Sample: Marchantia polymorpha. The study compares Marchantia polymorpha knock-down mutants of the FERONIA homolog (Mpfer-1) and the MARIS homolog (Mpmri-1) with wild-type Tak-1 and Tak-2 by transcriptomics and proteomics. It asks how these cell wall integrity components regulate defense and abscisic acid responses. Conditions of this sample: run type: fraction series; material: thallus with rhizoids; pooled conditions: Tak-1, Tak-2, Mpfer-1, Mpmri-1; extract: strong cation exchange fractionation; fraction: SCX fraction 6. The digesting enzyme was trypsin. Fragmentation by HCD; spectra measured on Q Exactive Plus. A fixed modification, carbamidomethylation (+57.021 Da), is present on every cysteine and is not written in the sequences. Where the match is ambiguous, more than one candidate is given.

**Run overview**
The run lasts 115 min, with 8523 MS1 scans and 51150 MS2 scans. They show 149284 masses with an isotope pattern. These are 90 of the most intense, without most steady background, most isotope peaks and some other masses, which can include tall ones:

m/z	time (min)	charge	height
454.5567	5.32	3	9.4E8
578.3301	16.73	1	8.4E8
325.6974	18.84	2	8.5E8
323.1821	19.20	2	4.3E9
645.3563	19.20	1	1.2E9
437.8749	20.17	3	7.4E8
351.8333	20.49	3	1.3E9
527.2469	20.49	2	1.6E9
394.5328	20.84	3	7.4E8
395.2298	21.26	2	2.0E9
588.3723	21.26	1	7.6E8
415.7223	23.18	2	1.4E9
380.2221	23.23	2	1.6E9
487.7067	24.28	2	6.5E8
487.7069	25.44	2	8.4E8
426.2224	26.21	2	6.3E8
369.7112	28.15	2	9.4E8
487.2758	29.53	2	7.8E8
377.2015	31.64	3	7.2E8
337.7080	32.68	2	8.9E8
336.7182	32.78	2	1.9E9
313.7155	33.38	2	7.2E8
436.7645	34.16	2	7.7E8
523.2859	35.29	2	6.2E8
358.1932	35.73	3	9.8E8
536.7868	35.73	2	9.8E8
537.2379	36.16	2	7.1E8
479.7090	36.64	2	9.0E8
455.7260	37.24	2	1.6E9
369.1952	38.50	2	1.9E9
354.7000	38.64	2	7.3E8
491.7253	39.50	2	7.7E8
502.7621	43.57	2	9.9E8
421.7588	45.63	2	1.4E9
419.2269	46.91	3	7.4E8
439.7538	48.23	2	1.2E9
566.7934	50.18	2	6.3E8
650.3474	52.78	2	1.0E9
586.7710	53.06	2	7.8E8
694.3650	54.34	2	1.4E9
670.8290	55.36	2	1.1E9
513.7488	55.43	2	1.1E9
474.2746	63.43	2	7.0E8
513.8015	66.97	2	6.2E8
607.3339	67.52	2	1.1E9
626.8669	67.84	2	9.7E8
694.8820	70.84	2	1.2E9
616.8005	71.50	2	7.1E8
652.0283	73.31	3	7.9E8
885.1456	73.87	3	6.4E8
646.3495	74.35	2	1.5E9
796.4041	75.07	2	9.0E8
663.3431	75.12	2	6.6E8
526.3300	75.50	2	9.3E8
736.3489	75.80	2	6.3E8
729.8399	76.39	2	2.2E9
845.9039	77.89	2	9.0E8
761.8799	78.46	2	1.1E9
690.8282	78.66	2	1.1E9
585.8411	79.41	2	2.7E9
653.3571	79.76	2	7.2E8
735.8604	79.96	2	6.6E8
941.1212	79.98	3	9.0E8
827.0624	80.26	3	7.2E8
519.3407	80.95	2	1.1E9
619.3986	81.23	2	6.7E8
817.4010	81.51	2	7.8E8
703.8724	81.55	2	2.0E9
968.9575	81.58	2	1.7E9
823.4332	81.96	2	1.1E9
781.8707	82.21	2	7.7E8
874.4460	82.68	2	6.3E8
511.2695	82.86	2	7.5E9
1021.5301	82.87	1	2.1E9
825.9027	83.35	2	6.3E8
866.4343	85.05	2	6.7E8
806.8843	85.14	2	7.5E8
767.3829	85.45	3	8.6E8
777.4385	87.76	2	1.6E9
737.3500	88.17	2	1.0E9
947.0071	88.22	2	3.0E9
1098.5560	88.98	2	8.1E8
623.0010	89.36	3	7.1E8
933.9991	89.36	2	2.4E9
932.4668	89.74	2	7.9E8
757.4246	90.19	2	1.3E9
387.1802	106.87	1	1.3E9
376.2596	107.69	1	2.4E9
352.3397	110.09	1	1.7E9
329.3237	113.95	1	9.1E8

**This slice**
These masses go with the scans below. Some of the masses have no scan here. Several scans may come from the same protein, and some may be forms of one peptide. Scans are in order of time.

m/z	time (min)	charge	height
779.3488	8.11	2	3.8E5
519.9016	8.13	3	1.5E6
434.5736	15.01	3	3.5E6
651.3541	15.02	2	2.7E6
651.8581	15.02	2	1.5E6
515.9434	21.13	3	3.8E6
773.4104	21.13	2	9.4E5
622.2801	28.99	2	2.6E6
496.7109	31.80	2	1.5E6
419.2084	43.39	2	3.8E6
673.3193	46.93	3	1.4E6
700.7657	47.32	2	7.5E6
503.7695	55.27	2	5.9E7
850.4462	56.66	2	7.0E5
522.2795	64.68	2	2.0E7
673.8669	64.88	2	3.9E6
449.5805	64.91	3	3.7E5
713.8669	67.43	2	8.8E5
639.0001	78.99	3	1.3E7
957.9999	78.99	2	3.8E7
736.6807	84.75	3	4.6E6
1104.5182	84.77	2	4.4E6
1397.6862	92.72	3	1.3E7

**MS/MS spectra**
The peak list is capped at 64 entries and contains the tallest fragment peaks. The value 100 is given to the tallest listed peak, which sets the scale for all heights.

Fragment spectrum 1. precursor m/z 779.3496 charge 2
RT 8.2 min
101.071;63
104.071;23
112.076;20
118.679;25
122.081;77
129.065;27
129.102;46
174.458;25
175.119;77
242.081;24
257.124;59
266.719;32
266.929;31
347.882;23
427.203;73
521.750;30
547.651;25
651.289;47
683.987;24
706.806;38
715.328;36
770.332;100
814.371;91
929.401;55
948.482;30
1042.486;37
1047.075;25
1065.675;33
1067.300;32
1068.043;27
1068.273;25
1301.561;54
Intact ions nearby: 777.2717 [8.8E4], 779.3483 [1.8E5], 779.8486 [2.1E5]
Ion assignments:
175.119,y(1) +R
427.203,y(3) +HD
814.371,y(7)
929.401,y(8) +D
1042.486,y(9) +L
521.750,y(9)(2+)
1301.561,y(12) +SGD
651.289,y(12)(2+)
129.065,b(2) +GA
257.124,b(3) +Q
706.806,y(13)-NH3(2+)
101.071,a(2)
770.332,parent-H2O(2+)
Candidate: GAQSGDLDGSKDHDR
Estimated probability: 99%
Source protein: BSD domain-containing protein (AXG93_473s1240, A0A176W3N6)

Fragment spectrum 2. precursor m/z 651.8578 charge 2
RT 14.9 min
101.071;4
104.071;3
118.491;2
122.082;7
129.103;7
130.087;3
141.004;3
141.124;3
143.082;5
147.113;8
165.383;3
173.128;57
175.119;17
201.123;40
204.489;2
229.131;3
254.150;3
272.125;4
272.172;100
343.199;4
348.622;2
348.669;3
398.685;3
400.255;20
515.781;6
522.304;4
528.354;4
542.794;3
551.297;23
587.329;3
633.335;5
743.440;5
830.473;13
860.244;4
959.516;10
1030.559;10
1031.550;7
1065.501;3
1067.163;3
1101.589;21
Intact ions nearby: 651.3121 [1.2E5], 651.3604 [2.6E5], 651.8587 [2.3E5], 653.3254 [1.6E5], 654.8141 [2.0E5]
Ion assignments:
147.113,y(1) +K
400.255,y(4) +PGV
528.354,y(5) +K
743.440,y(7) +NT
830.473,y(8) +S
959.516,y(9) +E
1030.559,y(10) +A
515.781,y(10)(2+)
1101.589,y(11) +A
551.297,y(11)(2+)
201.123,b(2) +TV
343.199,b(4) +AA
129.103,y(1)-H2O
130.087,y(1)-NH3
254.150,b(3)-H2O
173.128,a(2)
143.082,int. AA
272.125,int. AAE
Candidate: TVAAESNTKPGVK as its M+1 isotope
Estimated probability: 99%
Source protein: BSD domain-containing protein (AXG93_473s1240, A0A176W3N6)

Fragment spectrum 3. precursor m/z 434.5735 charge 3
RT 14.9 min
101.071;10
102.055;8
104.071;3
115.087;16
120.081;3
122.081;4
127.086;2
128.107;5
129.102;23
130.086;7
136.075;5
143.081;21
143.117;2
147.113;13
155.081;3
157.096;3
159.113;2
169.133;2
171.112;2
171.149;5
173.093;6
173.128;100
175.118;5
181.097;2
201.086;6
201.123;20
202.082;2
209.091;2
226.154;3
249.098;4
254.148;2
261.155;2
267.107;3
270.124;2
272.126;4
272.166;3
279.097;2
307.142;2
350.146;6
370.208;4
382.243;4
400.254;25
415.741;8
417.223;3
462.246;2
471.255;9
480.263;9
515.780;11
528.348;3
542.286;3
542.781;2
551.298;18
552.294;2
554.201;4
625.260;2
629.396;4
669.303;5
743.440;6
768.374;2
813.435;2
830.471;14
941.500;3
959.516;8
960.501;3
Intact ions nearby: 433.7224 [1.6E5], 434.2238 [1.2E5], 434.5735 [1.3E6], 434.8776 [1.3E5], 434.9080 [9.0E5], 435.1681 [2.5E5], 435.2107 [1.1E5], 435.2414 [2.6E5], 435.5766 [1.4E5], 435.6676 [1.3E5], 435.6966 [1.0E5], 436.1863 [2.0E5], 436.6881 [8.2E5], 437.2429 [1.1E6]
Ion assignments:
147.113,y(1) +K
400.254,y(4) +PGV
528.348,y(5) +K
629.396,y(6) +T
743.440,y(7) +N
830.471,y(8) +S
415.741,y(8)(2+)
959.516,y(9) +E
480.263,y(9)(2+)
515.780,y(10)(2+) +A
551.298,y(11)(2+) +A
201.123,b(2) +TV
129.102,y(1)-H2O
130.086,y(1)-NH3
382.243,y(4)-H2O
941.500,y(9)-H2O
471.255,y(9)-H2O(2+)
542.781,y(11)-NH3(2+)
254.148,b(3)-H2O
173.128,a(2)
115.087,int. AA-CO
127.086,int. PG-CO
143.081,int. AA
143.117,int. VA-CO
155.081,int. PG
157.096,int. GV
171.112,int. VA
173.093,int. AE-CO
201.086,int. AE
202.082,int. SN
226.154,int. KP
272.126,int. AAE
102.055,imm E
Candidate: TVAAESNTKPGVK
Estimated probability: 99%
Source protein: BSD domain-containing protein (AXG93_473s1240, A0A176W3N6)

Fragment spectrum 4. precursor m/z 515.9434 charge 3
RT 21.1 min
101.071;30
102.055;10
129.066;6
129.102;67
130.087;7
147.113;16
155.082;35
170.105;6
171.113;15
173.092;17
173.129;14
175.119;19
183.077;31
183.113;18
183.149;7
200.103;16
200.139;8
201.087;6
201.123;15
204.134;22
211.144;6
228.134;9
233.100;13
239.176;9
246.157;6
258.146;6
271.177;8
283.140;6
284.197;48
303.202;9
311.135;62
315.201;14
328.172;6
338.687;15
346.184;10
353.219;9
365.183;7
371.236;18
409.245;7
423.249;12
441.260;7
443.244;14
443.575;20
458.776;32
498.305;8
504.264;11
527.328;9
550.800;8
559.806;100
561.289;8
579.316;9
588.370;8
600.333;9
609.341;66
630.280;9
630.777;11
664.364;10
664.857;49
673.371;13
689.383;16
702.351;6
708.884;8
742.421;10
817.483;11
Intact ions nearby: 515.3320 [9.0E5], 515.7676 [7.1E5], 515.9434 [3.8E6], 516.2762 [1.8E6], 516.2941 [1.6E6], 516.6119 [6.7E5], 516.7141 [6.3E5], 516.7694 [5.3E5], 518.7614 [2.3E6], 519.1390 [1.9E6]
Ion assignments:
147.113,y(1) +K
204.134,y(2) +G
303.202,y(3) +V
561.289,y(5) +EE
689.383,y(6) +K
817.483,y(7) +K
409.245,y(7)(2+)
458.776,y(8)(2+) +V
559.806,y(10)(2+) +SD
609.341,y(11)(2+) +V
673.371,y(12)(2+) +Q
708.884,y(13)(2+) +A
201.087,b(2) +EA
129.102,y(1)-H2O
130.087,y(1)-NH3
550.800,y(10)-H2O(2+)
600.333,y(11)-H2O(2+)
664.364,y(12)-H2O(2+)
664.857,y(12)-NH3(2+)
183.077,b(2)-H2O
311.135,b(3)-H2O
102.055,a(1)
173.092,a(2)
200.103,int. AQ
200.139,int. QV-CO
228.134,int. QV
258.146,int. KE
101.071,imm Q
Candidate: EAQVSDVKKEEVGK
Estimated probability: 99%
Source protein: BSD domain-containing protein (AXG93_473s1240, A0A176W3N6)

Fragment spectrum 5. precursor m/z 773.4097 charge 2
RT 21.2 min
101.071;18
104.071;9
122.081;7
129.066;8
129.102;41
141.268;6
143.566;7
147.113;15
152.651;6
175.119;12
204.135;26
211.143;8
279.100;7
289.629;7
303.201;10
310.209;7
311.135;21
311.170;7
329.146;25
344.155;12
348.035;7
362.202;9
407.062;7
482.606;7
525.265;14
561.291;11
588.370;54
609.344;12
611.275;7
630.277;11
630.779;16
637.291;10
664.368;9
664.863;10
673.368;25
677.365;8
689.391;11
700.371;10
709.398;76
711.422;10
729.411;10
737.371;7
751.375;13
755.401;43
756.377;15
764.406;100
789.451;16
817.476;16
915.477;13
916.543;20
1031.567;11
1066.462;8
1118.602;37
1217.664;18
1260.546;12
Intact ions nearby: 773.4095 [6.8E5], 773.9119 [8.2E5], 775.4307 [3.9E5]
Same neutral mass as scan 4, at another charge and at about the same time. Recurring here: scan 4's y(1), y(2), y(3), y(5), y(6), y(7), y(11)(2+) and y(12)(2+).
Ion assignments:
147.113,y(1) +K
204.135,y(2) +G
303.201,y(3) +V
561.291,y(5) +EE
689.391,y(6) +K
817.476,y(7) +K
916.543,y(8) +V
1031.567,y(9) +D
1118.602,y(10) +S
1217.664,y(11) +V
609.344,y(11)(2+)
673.368,y(12)(2+) +Q
329.146,b(3) +EAQ
630.277,b(6) +VSD
129.102,y(1)-H2O
664.368,y(12)-H2O(2+)
664.863,y(12)-NH3(2+)
700.371,y(13)-NH3(2+)
311.135,b(3)-H2O
764.406,parent-H2O(2+)
101.071,imm Q
Candidate: EAQVSDVKKEEVGK
Estimated probability: 99%
Source protein: BSD domain-containing protein (AXG93_473s1240, A0A176W3N6)

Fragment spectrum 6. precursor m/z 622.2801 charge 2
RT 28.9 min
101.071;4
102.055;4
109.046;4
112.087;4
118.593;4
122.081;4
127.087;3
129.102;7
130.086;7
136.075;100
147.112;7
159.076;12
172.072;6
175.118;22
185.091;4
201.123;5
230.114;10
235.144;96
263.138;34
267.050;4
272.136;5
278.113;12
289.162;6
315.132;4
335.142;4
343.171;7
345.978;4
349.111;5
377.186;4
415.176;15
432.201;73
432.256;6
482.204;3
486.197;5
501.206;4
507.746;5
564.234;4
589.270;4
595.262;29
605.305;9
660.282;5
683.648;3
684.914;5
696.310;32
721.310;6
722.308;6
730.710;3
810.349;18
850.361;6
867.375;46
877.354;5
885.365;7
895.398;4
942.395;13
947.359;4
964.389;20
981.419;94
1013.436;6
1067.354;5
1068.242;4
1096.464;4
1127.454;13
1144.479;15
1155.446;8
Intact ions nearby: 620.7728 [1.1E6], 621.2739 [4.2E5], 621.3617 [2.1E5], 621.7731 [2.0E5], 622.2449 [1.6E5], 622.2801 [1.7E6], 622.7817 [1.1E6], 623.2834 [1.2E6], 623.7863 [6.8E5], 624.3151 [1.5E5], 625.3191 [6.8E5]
Ion assignments:
175.118,y(1) +R
432.201,y(3) +PC
595.262,y(4) +Y
696.310,y(5) +T
810.349,y(6) +N
867.375,y(7) +G
981.419,y(8) +N
1144.479,y(9) +Y
263.138,b(2) +VY
415.176,y(3)-NH3
964.389,y(8)-NH3
482.204,y(8)-H2O(2+)
1127.454,y(9)-NH3
564.234,y(9)-NH3(2+)
235.144,a(2)
172.072,int. NG
278.113,int. YN
112.087,imm R-NH3
136.075,imm Y
Candidate: VYNGNTYPCR
Estimated probability: 99%
Source protein: Xyloglucan endotransglucosylase/hydrolase (AXG93_700s1030, A0A176WQ26)

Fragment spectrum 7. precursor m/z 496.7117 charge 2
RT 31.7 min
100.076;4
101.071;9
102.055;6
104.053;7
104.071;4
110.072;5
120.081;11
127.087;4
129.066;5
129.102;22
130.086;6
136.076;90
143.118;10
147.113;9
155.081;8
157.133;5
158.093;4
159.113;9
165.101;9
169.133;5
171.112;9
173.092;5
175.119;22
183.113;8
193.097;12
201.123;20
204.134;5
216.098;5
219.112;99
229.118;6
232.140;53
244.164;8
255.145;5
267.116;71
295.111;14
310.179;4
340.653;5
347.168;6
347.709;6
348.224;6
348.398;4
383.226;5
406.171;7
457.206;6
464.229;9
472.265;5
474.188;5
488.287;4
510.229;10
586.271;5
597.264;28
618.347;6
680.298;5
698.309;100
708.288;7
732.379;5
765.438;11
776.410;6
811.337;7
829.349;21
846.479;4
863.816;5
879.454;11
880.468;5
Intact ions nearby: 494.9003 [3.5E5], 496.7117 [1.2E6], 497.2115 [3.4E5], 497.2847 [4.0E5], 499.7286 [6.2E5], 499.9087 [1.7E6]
Ion assignments:
175.119,y(1) +R
232.140,y(2) +G
347.168,y(3) +D
510.229,y(4) +Y
597.264,y(5) +S
698.309,y(6) +T
829.349,y(7) +M
295.111,b(2) +YM
158.093,y(1)-NH3
680.298,y(6)-H2O
340.653,y(6)-H2O(2+)
811.337,y(7)-H2O
406.171,y(7)-H2O(2+)
267.116,a(2)
104.053,imm M
136.076,imm Y
Candidate: YMTSYDGR
Estimated probability: 99%
Source protein: Xyloglucan endotransglucosylase/hydrolase (AXG93_700s1030, A0A176WQ26)

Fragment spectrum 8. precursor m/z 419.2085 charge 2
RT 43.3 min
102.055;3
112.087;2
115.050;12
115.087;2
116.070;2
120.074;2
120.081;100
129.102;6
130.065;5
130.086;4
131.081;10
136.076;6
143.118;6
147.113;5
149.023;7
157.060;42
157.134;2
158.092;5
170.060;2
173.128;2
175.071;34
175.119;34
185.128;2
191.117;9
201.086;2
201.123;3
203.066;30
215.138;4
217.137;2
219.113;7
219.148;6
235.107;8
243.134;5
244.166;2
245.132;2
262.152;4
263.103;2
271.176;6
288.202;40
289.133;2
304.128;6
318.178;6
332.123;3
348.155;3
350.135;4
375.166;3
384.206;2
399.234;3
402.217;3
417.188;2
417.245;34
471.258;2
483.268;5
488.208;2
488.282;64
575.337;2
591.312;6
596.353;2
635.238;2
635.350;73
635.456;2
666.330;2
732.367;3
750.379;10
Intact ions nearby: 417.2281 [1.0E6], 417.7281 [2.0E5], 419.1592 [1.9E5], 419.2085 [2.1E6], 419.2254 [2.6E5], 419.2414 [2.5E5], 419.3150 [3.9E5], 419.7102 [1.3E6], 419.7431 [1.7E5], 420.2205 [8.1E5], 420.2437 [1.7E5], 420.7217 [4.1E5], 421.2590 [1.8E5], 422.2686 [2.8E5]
Ion assignments:
175.119,y(1) +R
288.202,y(2) +L
417.245,y(3) +E
488.282,y(4) +A
635.350,y(5) +F
318.178,y(5)(2+)
750.379,y(6) +D
203.066,b(2) +SD
350.135,b(3) +F
158.092,y(1)-NH3
271.176,y(2)-NH3
399.234,y(3)-H2O
471.258,y(4)-NH3
732.367,y(6)-H2O
332.123,b(3)-H2O
175.071,a(2)
191.117,int. FA-CO
201.086,int. AE
215.138,int. EL-CO
219.113,int. FA
235.107,int. DF-CO
243.134,int. EL
263.103,int. DF
348.155,int. FAE
102.055,imm E
112.087,imm R-NH3
120.081,imm F
Candidate: SDFAELR
Estimated probability: 99%
Source protein: BSD domain-containing protein (AXG93_473s1240, A0A176W3N6)

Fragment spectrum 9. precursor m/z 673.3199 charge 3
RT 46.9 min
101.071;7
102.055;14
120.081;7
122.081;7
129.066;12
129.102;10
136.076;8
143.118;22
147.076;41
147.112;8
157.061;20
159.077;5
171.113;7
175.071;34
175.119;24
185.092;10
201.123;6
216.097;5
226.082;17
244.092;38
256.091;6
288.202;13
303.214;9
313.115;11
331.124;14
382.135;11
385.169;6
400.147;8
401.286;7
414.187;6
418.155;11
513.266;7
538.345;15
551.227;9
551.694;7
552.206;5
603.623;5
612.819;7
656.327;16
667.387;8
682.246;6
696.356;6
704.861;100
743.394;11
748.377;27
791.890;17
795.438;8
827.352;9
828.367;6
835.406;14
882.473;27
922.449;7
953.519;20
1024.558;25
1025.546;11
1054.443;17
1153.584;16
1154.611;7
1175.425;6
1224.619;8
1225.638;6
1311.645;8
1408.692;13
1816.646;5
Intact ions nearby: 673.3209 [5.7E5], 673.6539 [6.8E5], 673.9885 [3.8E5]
Ion assignments:
175.119,y(1) +R
288.202,y(2) +L
401.286,y(3) +L
538.345,y(4) +H
667.387,y(5) +E
795.438,y(6) +Q
882.473,y(7) +S
953.519,y(8) +A
1024.558,y(9) +A
1153.584,y(10) +E
1224.619,y(11) +A
612.819,y(11)(2+)
1311.645,y(12) +S
656.327,y(12)(2+)
1408.692,y(13) +P
704.861,y(13)(2+)
748.377,y(14)(2+) +S
791.890,y(15)(2+) +S
835.406,y(16)(2+) +S
922.449,y(18)(2+) +SS
175.071,b(2) +SS
696.356,y(13)-NH3(2+)
157.061,b(2)-H2O
244.092,b(3)-H2O
331.124,b(4)-H2O
418.155,b(5)-H2O
147.076,a(2)
159.077,int. SA
185.092,int. SP
216.097,int. SQ
385.169,int. PSAE
101.071,imm Q
102.055,imm E
Candidate: SSSSSSSPSAEAASQEHLLR
Estimated probability: 99%
Source protein: BSD domain-containing protein (AXG93_473s1240, A0A176W3N6)

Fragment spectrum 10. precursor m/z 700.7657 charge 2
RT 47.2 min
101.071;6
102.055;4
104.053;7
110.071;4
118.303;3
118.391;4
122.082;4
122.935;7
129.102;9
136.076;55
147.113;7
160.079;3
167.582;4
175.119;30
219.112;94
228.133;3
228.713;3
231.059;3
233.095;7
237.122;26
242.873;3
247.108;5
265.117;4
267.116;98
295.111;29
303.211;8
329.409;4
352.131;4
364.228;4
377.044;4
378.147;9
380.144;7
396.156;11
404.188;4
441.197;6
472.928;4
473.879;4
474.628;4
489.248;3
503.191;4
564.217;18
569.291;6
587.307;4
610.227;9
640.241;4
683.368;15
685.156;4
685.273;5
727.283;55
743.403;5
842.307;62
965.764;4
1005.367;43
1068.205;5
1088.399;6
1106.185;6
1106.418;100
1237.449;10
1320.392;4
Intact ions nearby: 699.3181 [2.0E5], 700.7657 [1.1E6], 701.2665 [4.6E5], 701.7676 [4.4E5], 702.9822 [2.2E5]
Ion assignments:
175.119,y(1) +R
404.188,y(3) +ND
564.217,y(4) +C
727.283,y(5) +Y
842.307,y(6) +D
1005.367,y(7) +Y
503.191,y(7)(2+)
1106.418,y(8) +T
1237.449,y(9) +M
295.111,b(2) +YM
396.156,b(3) +T
1088.399,y(8)-H2O
610.227,y(9)-H2O(2+)
378.147,b(3)-H2O
267.116,a(2)
233.095,int. MT
237.122,int. TY-CO
247.108,int. TY-H2O
265.117,int. TY
380.144,int. TYD
104.053,imm M
136.076,imm Y
Candidate: YMTYDYCNDR
Estimated probability: 99%
Source protein: Xyloglucan endotransglucosylase/hydrolase (AXG93_700s1030, A0A176WQ26)

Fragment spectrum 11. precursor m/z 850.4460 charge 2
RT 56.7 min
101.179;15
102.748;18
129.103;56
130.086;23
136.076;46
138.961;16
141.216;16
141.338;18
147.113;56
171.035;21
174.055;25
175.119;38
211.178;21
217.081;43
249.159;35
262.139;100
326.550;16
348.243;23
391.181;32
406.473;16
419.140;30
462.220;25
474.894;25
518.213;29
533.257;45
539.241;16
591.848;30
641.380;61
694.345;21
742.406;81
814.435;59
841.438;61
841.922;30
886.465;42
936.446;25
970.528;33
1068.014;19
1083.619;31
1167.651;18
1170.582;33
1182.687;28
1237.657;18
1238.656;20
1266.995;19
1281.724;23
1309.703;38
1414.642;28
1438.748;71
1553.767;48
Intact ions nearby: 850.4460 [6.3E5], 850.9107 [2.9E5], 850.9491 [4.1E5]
Ion assignments:
147.113,y(1) +K
262.139,y(2) +D
391.181,y(3) +E
462.220,y(4) +A
533.257,y(5) +A
814.435,y(8) +PAI
970.528,y(9) +R
1083.619,y(10) +I
1182.687,y(11) +V
591.848,y(11)(2+)
641.380,y(12)(2+) +V
742.406,y(14)(2+) +SD
217.081,b(2) +SE
419.140,b(4) +SD
518.213,b(5) +V
886.465,b(8) +VIR
1167.651,b(11) +PAI
1238.656,b(12) +A
1309.703,b(13) +A
1438.748,b(14) +E
1553.767,b(15) +D
129.103,y(1)-H2O
130.086,y(1)-NH3
1281.724,a(13)
841.438,parent-H2O(2+)
841.922,parent-NH3(2+)
Candidate: SESDVVIRPAIAAEDK
Estimated probability: 99%
Source protein: BSD domain-containing protein (AXG93_473s1240, A0A176W3N6)

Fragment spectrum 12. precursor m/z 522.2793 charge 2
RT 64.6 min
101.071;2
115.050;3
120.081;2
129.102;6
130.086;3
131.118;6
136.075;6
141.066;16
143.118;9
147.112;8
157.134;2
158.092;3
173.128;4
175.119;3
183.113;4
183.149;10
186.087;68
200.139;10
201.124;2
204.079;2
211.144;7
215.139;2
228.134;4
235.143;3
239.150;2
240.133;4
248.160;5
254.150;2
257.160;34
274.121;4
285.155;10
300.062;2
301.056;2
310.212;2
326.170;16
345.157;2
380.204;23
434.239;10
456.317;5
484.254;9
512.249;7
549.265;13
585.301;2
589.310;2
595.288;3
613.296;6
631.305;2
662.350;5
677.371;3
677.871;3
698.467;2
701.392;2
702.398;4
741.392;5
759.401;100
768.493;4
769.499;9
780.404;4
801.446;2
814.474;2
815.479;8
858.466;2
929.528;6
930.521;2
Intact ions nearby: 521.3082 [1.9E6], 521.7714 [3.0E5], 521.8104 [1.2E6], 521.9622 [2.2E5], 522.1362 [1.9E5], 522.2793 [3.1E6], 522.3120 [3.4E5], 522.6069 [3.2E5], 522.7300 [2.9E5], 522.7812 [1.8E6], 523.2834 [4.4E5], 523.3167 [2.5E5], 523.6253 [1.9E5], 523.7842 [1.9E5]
Ion assignments:
147.112,y(1) +K
248.160,y(2) +T
434.239,y(3) +W
549.265,y(4) +D
662.350,y(5) +I
759.401,y(6) +P
380.204,y(6)(2+)
858.466,y(7) +V
115.050,b(2) +GG
186.087,b(3) +A
285.155,b(4) +V
129.102,y(1)-H2O
130.086,y(1)-NH3
741.392,y(6)-H2O
158.092,a(3)
257.160,a(4)
183.149,int. PI-CO
211.144,int. PI
228.134,int. GAV
310.212,int. VPI
326.170,int. PID
512.249,int. PIDW
613.296,int. PIDWT
Candidate: GGAVPIDWTK
Estimated probability: 99%
Source protein: Xyloglucan endotransglucosylase/hydrolase (AXG93_700s1030, A0A176WQ26)

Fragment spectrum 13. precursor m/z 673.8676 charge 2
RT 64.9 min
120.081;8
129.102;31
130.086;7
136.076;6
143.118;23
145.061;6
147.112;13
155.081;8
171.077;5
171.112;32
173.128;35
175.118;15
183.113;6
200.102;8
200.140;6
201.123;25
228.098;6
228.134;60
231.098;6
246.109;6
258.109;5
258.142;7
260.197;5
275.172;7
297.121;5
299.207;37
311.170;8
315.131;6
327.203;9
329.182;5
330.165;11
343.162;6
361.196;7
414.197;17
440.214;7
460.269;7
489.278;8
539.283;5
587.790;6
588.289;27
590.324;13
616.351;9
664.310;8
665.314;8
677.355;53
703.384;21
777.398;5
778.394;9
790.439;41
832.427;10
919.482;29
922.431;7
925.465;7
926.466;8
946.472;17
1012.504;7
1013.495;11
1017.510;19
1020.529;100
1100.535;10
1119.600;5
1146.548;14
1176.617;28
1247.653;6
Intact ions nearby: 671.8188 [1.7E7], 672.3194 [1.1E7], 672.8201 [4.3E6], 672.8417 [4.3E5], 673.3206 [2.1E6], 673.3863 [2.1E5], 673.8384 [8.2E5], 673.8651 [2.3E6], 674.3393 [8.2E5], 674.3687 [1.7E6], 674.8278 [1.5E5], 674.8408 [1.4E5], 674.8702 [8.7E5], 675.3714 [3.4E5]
Ion assignments:
175.118,y(1) +R
489.278,y(4) +SLN
590.324,y(5) +T
677.355,y(6) +S
790.439,y(7) +L
919.482,y(8) +E
1020.529,y(9) +T
1119.600,y(10) +V
1176.617,y(11) +G
1247.653,y(12) +A
171.112,b(2) +VA
228.134,b(3) +G
327.203,b(4) +V
539.283,b(6)-H2O
143.118,a(2)
200.140,a(3)
299.207,a(4)
173.128,int. VT-CO
183.113,int. VT-H2O
201.123,int. VT
231.098,int. TE
258.142,int. GVT
329.182,int. AGVT
330.165,int. VTE
Candidate: VAGVTELSTSLNR
Estimated probability: 99%
Source protein: BSD domain-containing protein (AXG93_473s1240, A0A176W3N6)

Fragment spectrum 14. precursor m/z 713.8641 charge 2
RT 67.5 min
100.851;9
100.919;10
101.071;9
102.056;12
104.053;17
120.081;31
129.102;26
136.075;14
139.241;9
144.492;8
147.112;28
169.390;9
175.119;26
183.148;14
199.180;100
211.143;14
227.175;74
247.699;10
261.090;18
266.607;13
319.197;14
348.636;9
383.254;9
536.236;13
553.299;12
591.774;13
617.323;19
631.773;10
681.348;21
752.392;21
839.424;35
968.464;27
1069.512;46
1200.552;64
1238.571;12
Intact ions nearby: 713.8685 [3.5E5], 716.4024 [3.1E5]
Ion assignments:
147.112,y(1) +K
319.197,y(3) +AT
553.299,y(5) +SF
681.348,y(7) +GA
752.392,y(8) +A
839.424,y(9) +S
968.464,y(10) +E
1069.512,y(11) +T
1200.552,y(12) +M
227.175,b(2) +LI
129.102,y(1)-H2O
591.774,y(12)-H2O(2+)
199.180,a(2)
102.056,imm E
104.053,imm M
120.081,imm F
Candidate: LIMTESAGASFATK
Estimated probability: 99%
Source protein: Xyloglucan endotransglucosylase/hydrolase (AXG93_700s1030, A0A176WQ26)

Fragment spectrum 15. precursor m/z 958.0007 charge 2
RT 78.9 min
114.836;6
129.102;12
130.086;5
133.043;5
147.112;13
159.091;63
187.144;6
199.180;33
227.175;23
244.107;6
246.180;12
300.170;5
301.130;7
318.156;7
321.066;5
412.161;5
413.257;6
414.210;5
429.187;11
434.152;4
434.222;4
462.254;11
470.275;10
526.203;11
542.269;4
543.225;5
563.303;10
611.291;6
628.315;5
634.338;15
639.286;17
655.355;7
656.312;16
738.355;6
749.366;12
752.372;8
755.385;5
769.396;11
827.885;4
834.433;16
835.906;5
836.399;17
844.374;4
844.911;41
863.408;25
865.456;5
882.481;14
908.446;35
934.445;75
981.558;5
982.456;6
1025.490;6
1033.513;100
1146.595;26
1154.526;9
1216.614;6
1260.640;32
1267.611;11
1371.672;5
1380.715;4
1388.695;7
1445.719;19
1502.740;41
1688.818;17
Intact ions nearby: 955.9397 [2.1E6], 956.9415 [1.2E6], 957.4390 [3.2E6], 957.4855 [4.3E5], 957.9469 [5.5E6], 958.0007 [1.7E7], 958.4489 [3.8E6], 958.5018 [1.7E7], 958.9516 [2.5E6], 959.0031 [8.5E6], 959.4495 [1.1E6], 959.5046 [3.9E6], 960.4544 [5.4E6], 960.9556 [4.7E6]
Ion assignments:
147.112,y(1) +K
246.180,y(2) +V
462.254,y(4) +SE
563.303,y(5) +T
634.338,y(6) +A
749.366,y(7) +D
863.408,y(8) +N
934.445,y(9) +A
1033.513,y(10) +V
1146.595,y(11) +I
1260.640,y(12) +N
1388.695,y(13) +Q
1445.719,y(14) +G
1502.740,y(15) +G
1688.818,y(16) +W
844.911,y(16)(2+)
227.175,b(2) +II
413.257,b(3) +W
470.275,b(4) +G
655.355,b(6) +GQ
769.396,b(7) +N
882.481,b(8) +I
129.102,y(1)-H2O
130.086,y(1)-NH3
1371.672,y(13)-NH3
835.906,y(16)-H2O(2+)
836.399,y(16)-NH3(2+)
752.372,b(7)-NH3
865.456,b(8)-NH3
199.180,a(2)
244.107,int. WG
300.170,int. IW
301.130,int. WGG
414.210,int. IWGG
429.187,int. WGGQ
159.091,imm W
Candidate: IIWGGQNIVANDATSEVK
Estimated probability: 99%
Source protein: Xyloglucan endotransglucosylase/hydrolase (AXG93_700s1030, A0A176WQ26)

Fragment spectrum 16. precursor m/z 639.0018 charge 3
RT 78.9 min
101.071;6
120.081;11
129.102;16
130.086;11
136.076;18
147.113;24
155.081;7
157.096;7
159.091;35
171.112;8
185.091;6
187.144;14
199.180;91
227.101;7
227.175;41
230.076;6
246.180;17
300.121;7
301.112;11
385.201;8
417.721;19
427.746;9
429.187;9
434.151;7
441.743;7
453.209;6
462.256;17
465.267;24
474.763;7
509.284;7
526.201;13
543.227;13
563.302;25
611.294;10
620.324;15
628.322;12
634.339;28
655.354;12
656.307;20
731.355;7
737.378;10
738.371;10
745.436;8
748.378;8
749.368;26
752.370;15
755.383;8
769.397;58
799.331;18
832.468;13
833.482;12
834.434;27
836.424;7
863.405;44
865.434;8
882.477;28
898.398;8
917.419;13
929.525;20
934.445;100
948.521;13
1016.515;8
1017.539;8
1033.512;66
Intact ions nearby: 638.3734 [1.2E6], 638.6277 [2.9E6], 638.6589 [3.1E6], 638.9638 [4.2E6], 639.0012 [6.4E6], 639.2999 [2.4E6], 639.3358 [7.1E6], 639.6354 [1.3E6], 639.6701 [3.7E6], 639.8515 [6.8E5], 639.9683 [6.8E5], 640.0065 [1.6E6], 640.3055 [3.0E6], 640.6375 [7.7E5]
The same neutral mass as scan 15, in a different charge state and at about the same time. The peaks in common include scan 15's y(2), y(4), y(5), y(6), y(7), y(8), y(9) and y(10).
Ion assignments:
147.113,y(1) +K
246.180,y(2) +V
462.256,y(4) +SE
563.302,y(5) +T
634.339,y(6) +A
749.368,y(7) +D
863.405,y(8) +N
934.445,y(9) +A
1033.512,y(10) +V
227.175,b(2) +II
655.354,b(6)
769.397,b(7) +N
882.477,b(8) +I
129.102,y(1)-H2O
130.086,y(1)-NH3
731.355,y(7)-H2O
917.419,y(9)-NH3
509.284,b(5)-H2O
752.370,b(7)-NH3
199.180,a(2)
171.112,int. VA
230.076,int. ND
301.112,int. AND
429.187,int. WGGQ
101.071,imm Q
159.091,imm W
Candidate: IIWGGQNIVANDATSEVK
Estimated probability: 99%
Source protein: Xyloglucan endotransglucosylase/hydrolase (AXG93_700s1030, A0A176WQ26)

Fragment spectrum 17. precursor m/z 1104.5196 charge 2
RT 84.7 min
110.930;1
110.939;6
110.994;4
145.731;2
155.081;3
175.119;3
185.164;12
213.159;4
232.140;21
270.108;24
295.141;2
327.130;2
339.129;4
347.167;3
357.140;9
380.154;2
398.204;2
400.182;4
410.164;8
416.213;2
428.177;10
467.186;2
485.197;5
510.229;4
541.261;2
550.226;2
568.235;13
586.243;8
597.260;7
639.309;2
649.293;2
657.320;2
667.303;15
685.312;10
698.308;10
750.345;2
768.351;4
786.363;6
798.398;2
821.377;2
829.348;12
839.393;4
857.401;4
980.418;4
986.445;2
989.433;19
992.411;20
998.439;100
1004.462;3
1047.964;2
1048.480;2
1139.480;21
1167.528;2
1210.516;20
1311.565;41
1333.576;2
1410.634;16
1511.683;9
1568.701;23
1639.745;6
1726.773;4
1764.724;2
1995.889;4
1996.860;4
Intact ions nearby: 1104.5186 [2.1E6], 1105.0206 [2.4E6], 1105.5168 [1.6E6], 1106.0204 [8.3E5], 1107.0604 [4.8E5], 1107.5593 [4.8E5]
Relative to scan 7, the neutral mass is about 1215.62 Da heavier. Recurring here: that scan's y(1), y(2), y(3), y(4), y(5), y(6) and y(7).
Ion assignments:
175.119,y(1) +R
232.140,y(2) +G
347.167,y(3) +D
510.229,y(4) +Y
597.260,y(5) +S
698.308,y(6) +T
829.348,y(7) +M
992.411,y(8) +Y
1139.480,y(9) +F
1210.516,y(10) +A
1311.565,y(11) +T
1410.634,y(12) +V
1511.683,y(13) +T
1568.701,y(14) +G
1639.745,y(15) +A
1726.773,y(16) +S
998.439,y(19)(2+) +PGD
1047.964,y(20)(2+) +V
213.159,b(2) +LV
798.398,b(9)
989.433,y(19)-H2O(2+)
185.164,a(2)
155.081,int. PG
270.108,int. PGD
357.140,int. PGDS
428.177,int. PGDSA
485.197,int. PGDSAG
Candidate: LVPGDSAGTVTAFYMTSYDGR
Estimated probability: 99%
Source protein: Xyloglucan endotransglucosylase/hydrolase (AXG93_700s1030, A0A176WQ26)

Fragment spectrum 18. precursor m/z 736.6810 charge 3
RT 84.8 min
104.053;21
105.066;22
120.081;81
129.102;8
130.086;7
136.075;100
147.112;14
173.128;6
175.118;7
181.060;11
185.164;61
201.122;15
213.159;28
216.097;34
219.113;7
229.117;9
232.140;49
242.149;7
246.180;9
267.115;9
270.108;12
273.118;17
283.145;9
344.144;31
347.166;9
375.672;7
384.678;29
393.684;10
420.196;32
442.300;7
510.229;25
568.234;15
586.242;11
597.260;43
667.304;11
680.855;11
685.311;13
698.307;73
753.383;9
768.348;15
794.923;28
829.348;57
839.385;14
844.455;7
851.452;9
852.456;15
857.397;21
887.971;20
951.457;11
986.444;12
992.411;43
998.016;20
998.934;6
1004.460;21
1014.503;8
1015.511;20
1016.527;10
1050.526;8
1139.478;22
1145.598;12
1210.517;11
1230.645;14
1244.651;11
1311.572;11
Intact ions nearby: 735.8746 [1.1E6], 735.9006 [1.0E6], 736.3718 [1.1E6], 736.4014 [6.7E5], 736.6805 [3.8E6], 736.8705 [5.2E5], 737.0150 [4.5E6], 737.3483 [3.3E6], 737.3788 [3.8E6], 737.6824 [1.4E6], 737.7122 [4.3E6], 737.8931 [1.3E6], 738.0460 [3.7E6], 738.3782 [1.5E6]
Same neutral mass as scan 17, in a different charge state and at about the same time. Shared peaks include that scan's y(4), y(5), y(6), y(7), y(8), y(9), y(10) and y(11).
Ion assignments:
175.118,y(1) +R
232.140,y(2) +G
347.166,y(3) +D
510.229,y(4) +Y
597.260,y(5) +S
698.307,y(6) +T
829.348,y(7) +M
992.411,y(8) +Y
1139.478,y(9) +F
1210.517,y(10) +A
1311.572,y(11) +T
213.159,b(2) +LV
185.164,a(2)
173.128,int. TV-CO
201.122,int. TV
216.097,int. SAG
219.113,int. AF
270.108,int. PGD
104.053,imm M
120.081,imm F
136.075,imm Y
Candidate: LVPGDSAGTVTAFYMTSYDGR
Estimated probability: 99%
Source protein: Xyloglucan endotransglucosylase/hydrolase (AXG93_700s1030, A0A176WQ26)

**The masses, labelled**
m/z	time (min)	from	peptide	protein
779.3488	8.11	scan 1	GAQSGDLDGSKDHDR	BSD domain-containing protein (A0A176W3N6)
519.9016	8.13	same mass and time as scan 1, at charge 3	GAQSGDLDGSKDHDR	BSD domain-containing protein (A0A176W3N6)
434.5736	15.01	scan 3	TVAAESNTKPGVK	BSD domain-containing protein (A0A176W3N6)
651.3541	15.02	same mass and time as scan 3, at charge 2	TVAAESNTKPGVK	BSD domain-containing protein (A0A176W3N6)
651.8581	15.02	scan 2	TVAAESNTKPGVK as its M+1 isotope	BSD domain-containing protein (A0A176W3N6)
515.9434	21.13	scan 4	EAQVSDVKKEEVGK	BSD domain-containing protein (A0A176W3N6)
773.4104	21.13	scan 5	EAQVSDVKKEEVGK	BSD domain-containing protein (A0A176W3N6)
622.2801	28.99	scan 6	VYNGNTYPCR	Xyloglucan endotransglucosylase/hydrolase (A0A176WQ26)
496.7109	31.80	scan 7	YMTSYDGR	Xyloglucan endotransglucosylase/hydrolase (A0A176WQ26)
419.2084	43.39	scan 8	SDFAELR	BSD domain-containing protein (A0A176W3N6)
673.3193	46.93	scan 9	SSSSSSSPSAEAASQEHLLR	BSD domain-containing protein (A0A176W3N6)
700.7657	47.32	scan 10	YMTYDYCNDR	Xyloglucan endotransglucosylase/hydrolase (A0A176WQ26)
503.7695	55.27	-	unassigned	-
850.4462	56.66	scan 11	SESDVVIRPAIAAEDK	BSD domain-containing protein (A0A176W3N6)
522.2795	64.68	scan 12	GGAVPIDWTK	Xyloglucan endotransglucosylase/hydrolase (A0A176WQ26)
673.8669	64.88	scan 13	VAGVTELSTSLNR	BSD domain-containing protein (A0A176W3N6)
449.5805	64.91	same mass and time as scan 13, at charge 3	VAGVTELSTSLNR	BSD domain-containing protein (A0A176W3N6)
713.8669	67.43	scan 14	LIMTESAGASFATK	Xyloglucan endotransglucosylase/hydrolase (A0A176WQ26)
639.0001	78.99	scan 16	IIWGGQNIVANDATSEVK	Xyloglucan endotransglucosylase/hydrolase (A0A176WQ26)
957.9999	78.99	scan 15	IIWGGQNIVANDATSEVK	Xyloglucan endotransglucosylase/hydrolase (A0A176WQ26)
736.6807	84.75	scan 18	LVPGDSAGTVTAFYMTSYDGR	Xyloglucan endotransglucosylase/hydrolase (A0A176WQ26)
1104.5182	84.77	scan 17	LVPGDSAGTVTAFYMTSYDGR	Xyloglucan endotransglucosylase/hydrolase (A0A176WQ26)
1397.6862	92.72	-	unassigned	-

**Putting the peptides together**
- Scans 1, 2, 3, 4, 5, 8, 9, 11 and 13: 7 peptides of BSD domain-containing protein (AXG93_473s1240, A0A176W3N6). These scans cover residues 87-106, 187-193, 455-469, 484-497, 535-563 and 622-634 of its 689 residues.
- Scans 6, 7, 10, 12, 14, 15, 16, 17 and 18: 7 peptides of Xyloglucan endotransglucosylase/hydrolase (AXG93_700s1030, A0A176WQ26). These scans cover residues 29-60, 74-94, 193-202, 219-228 and 259-268 of its 287 residues.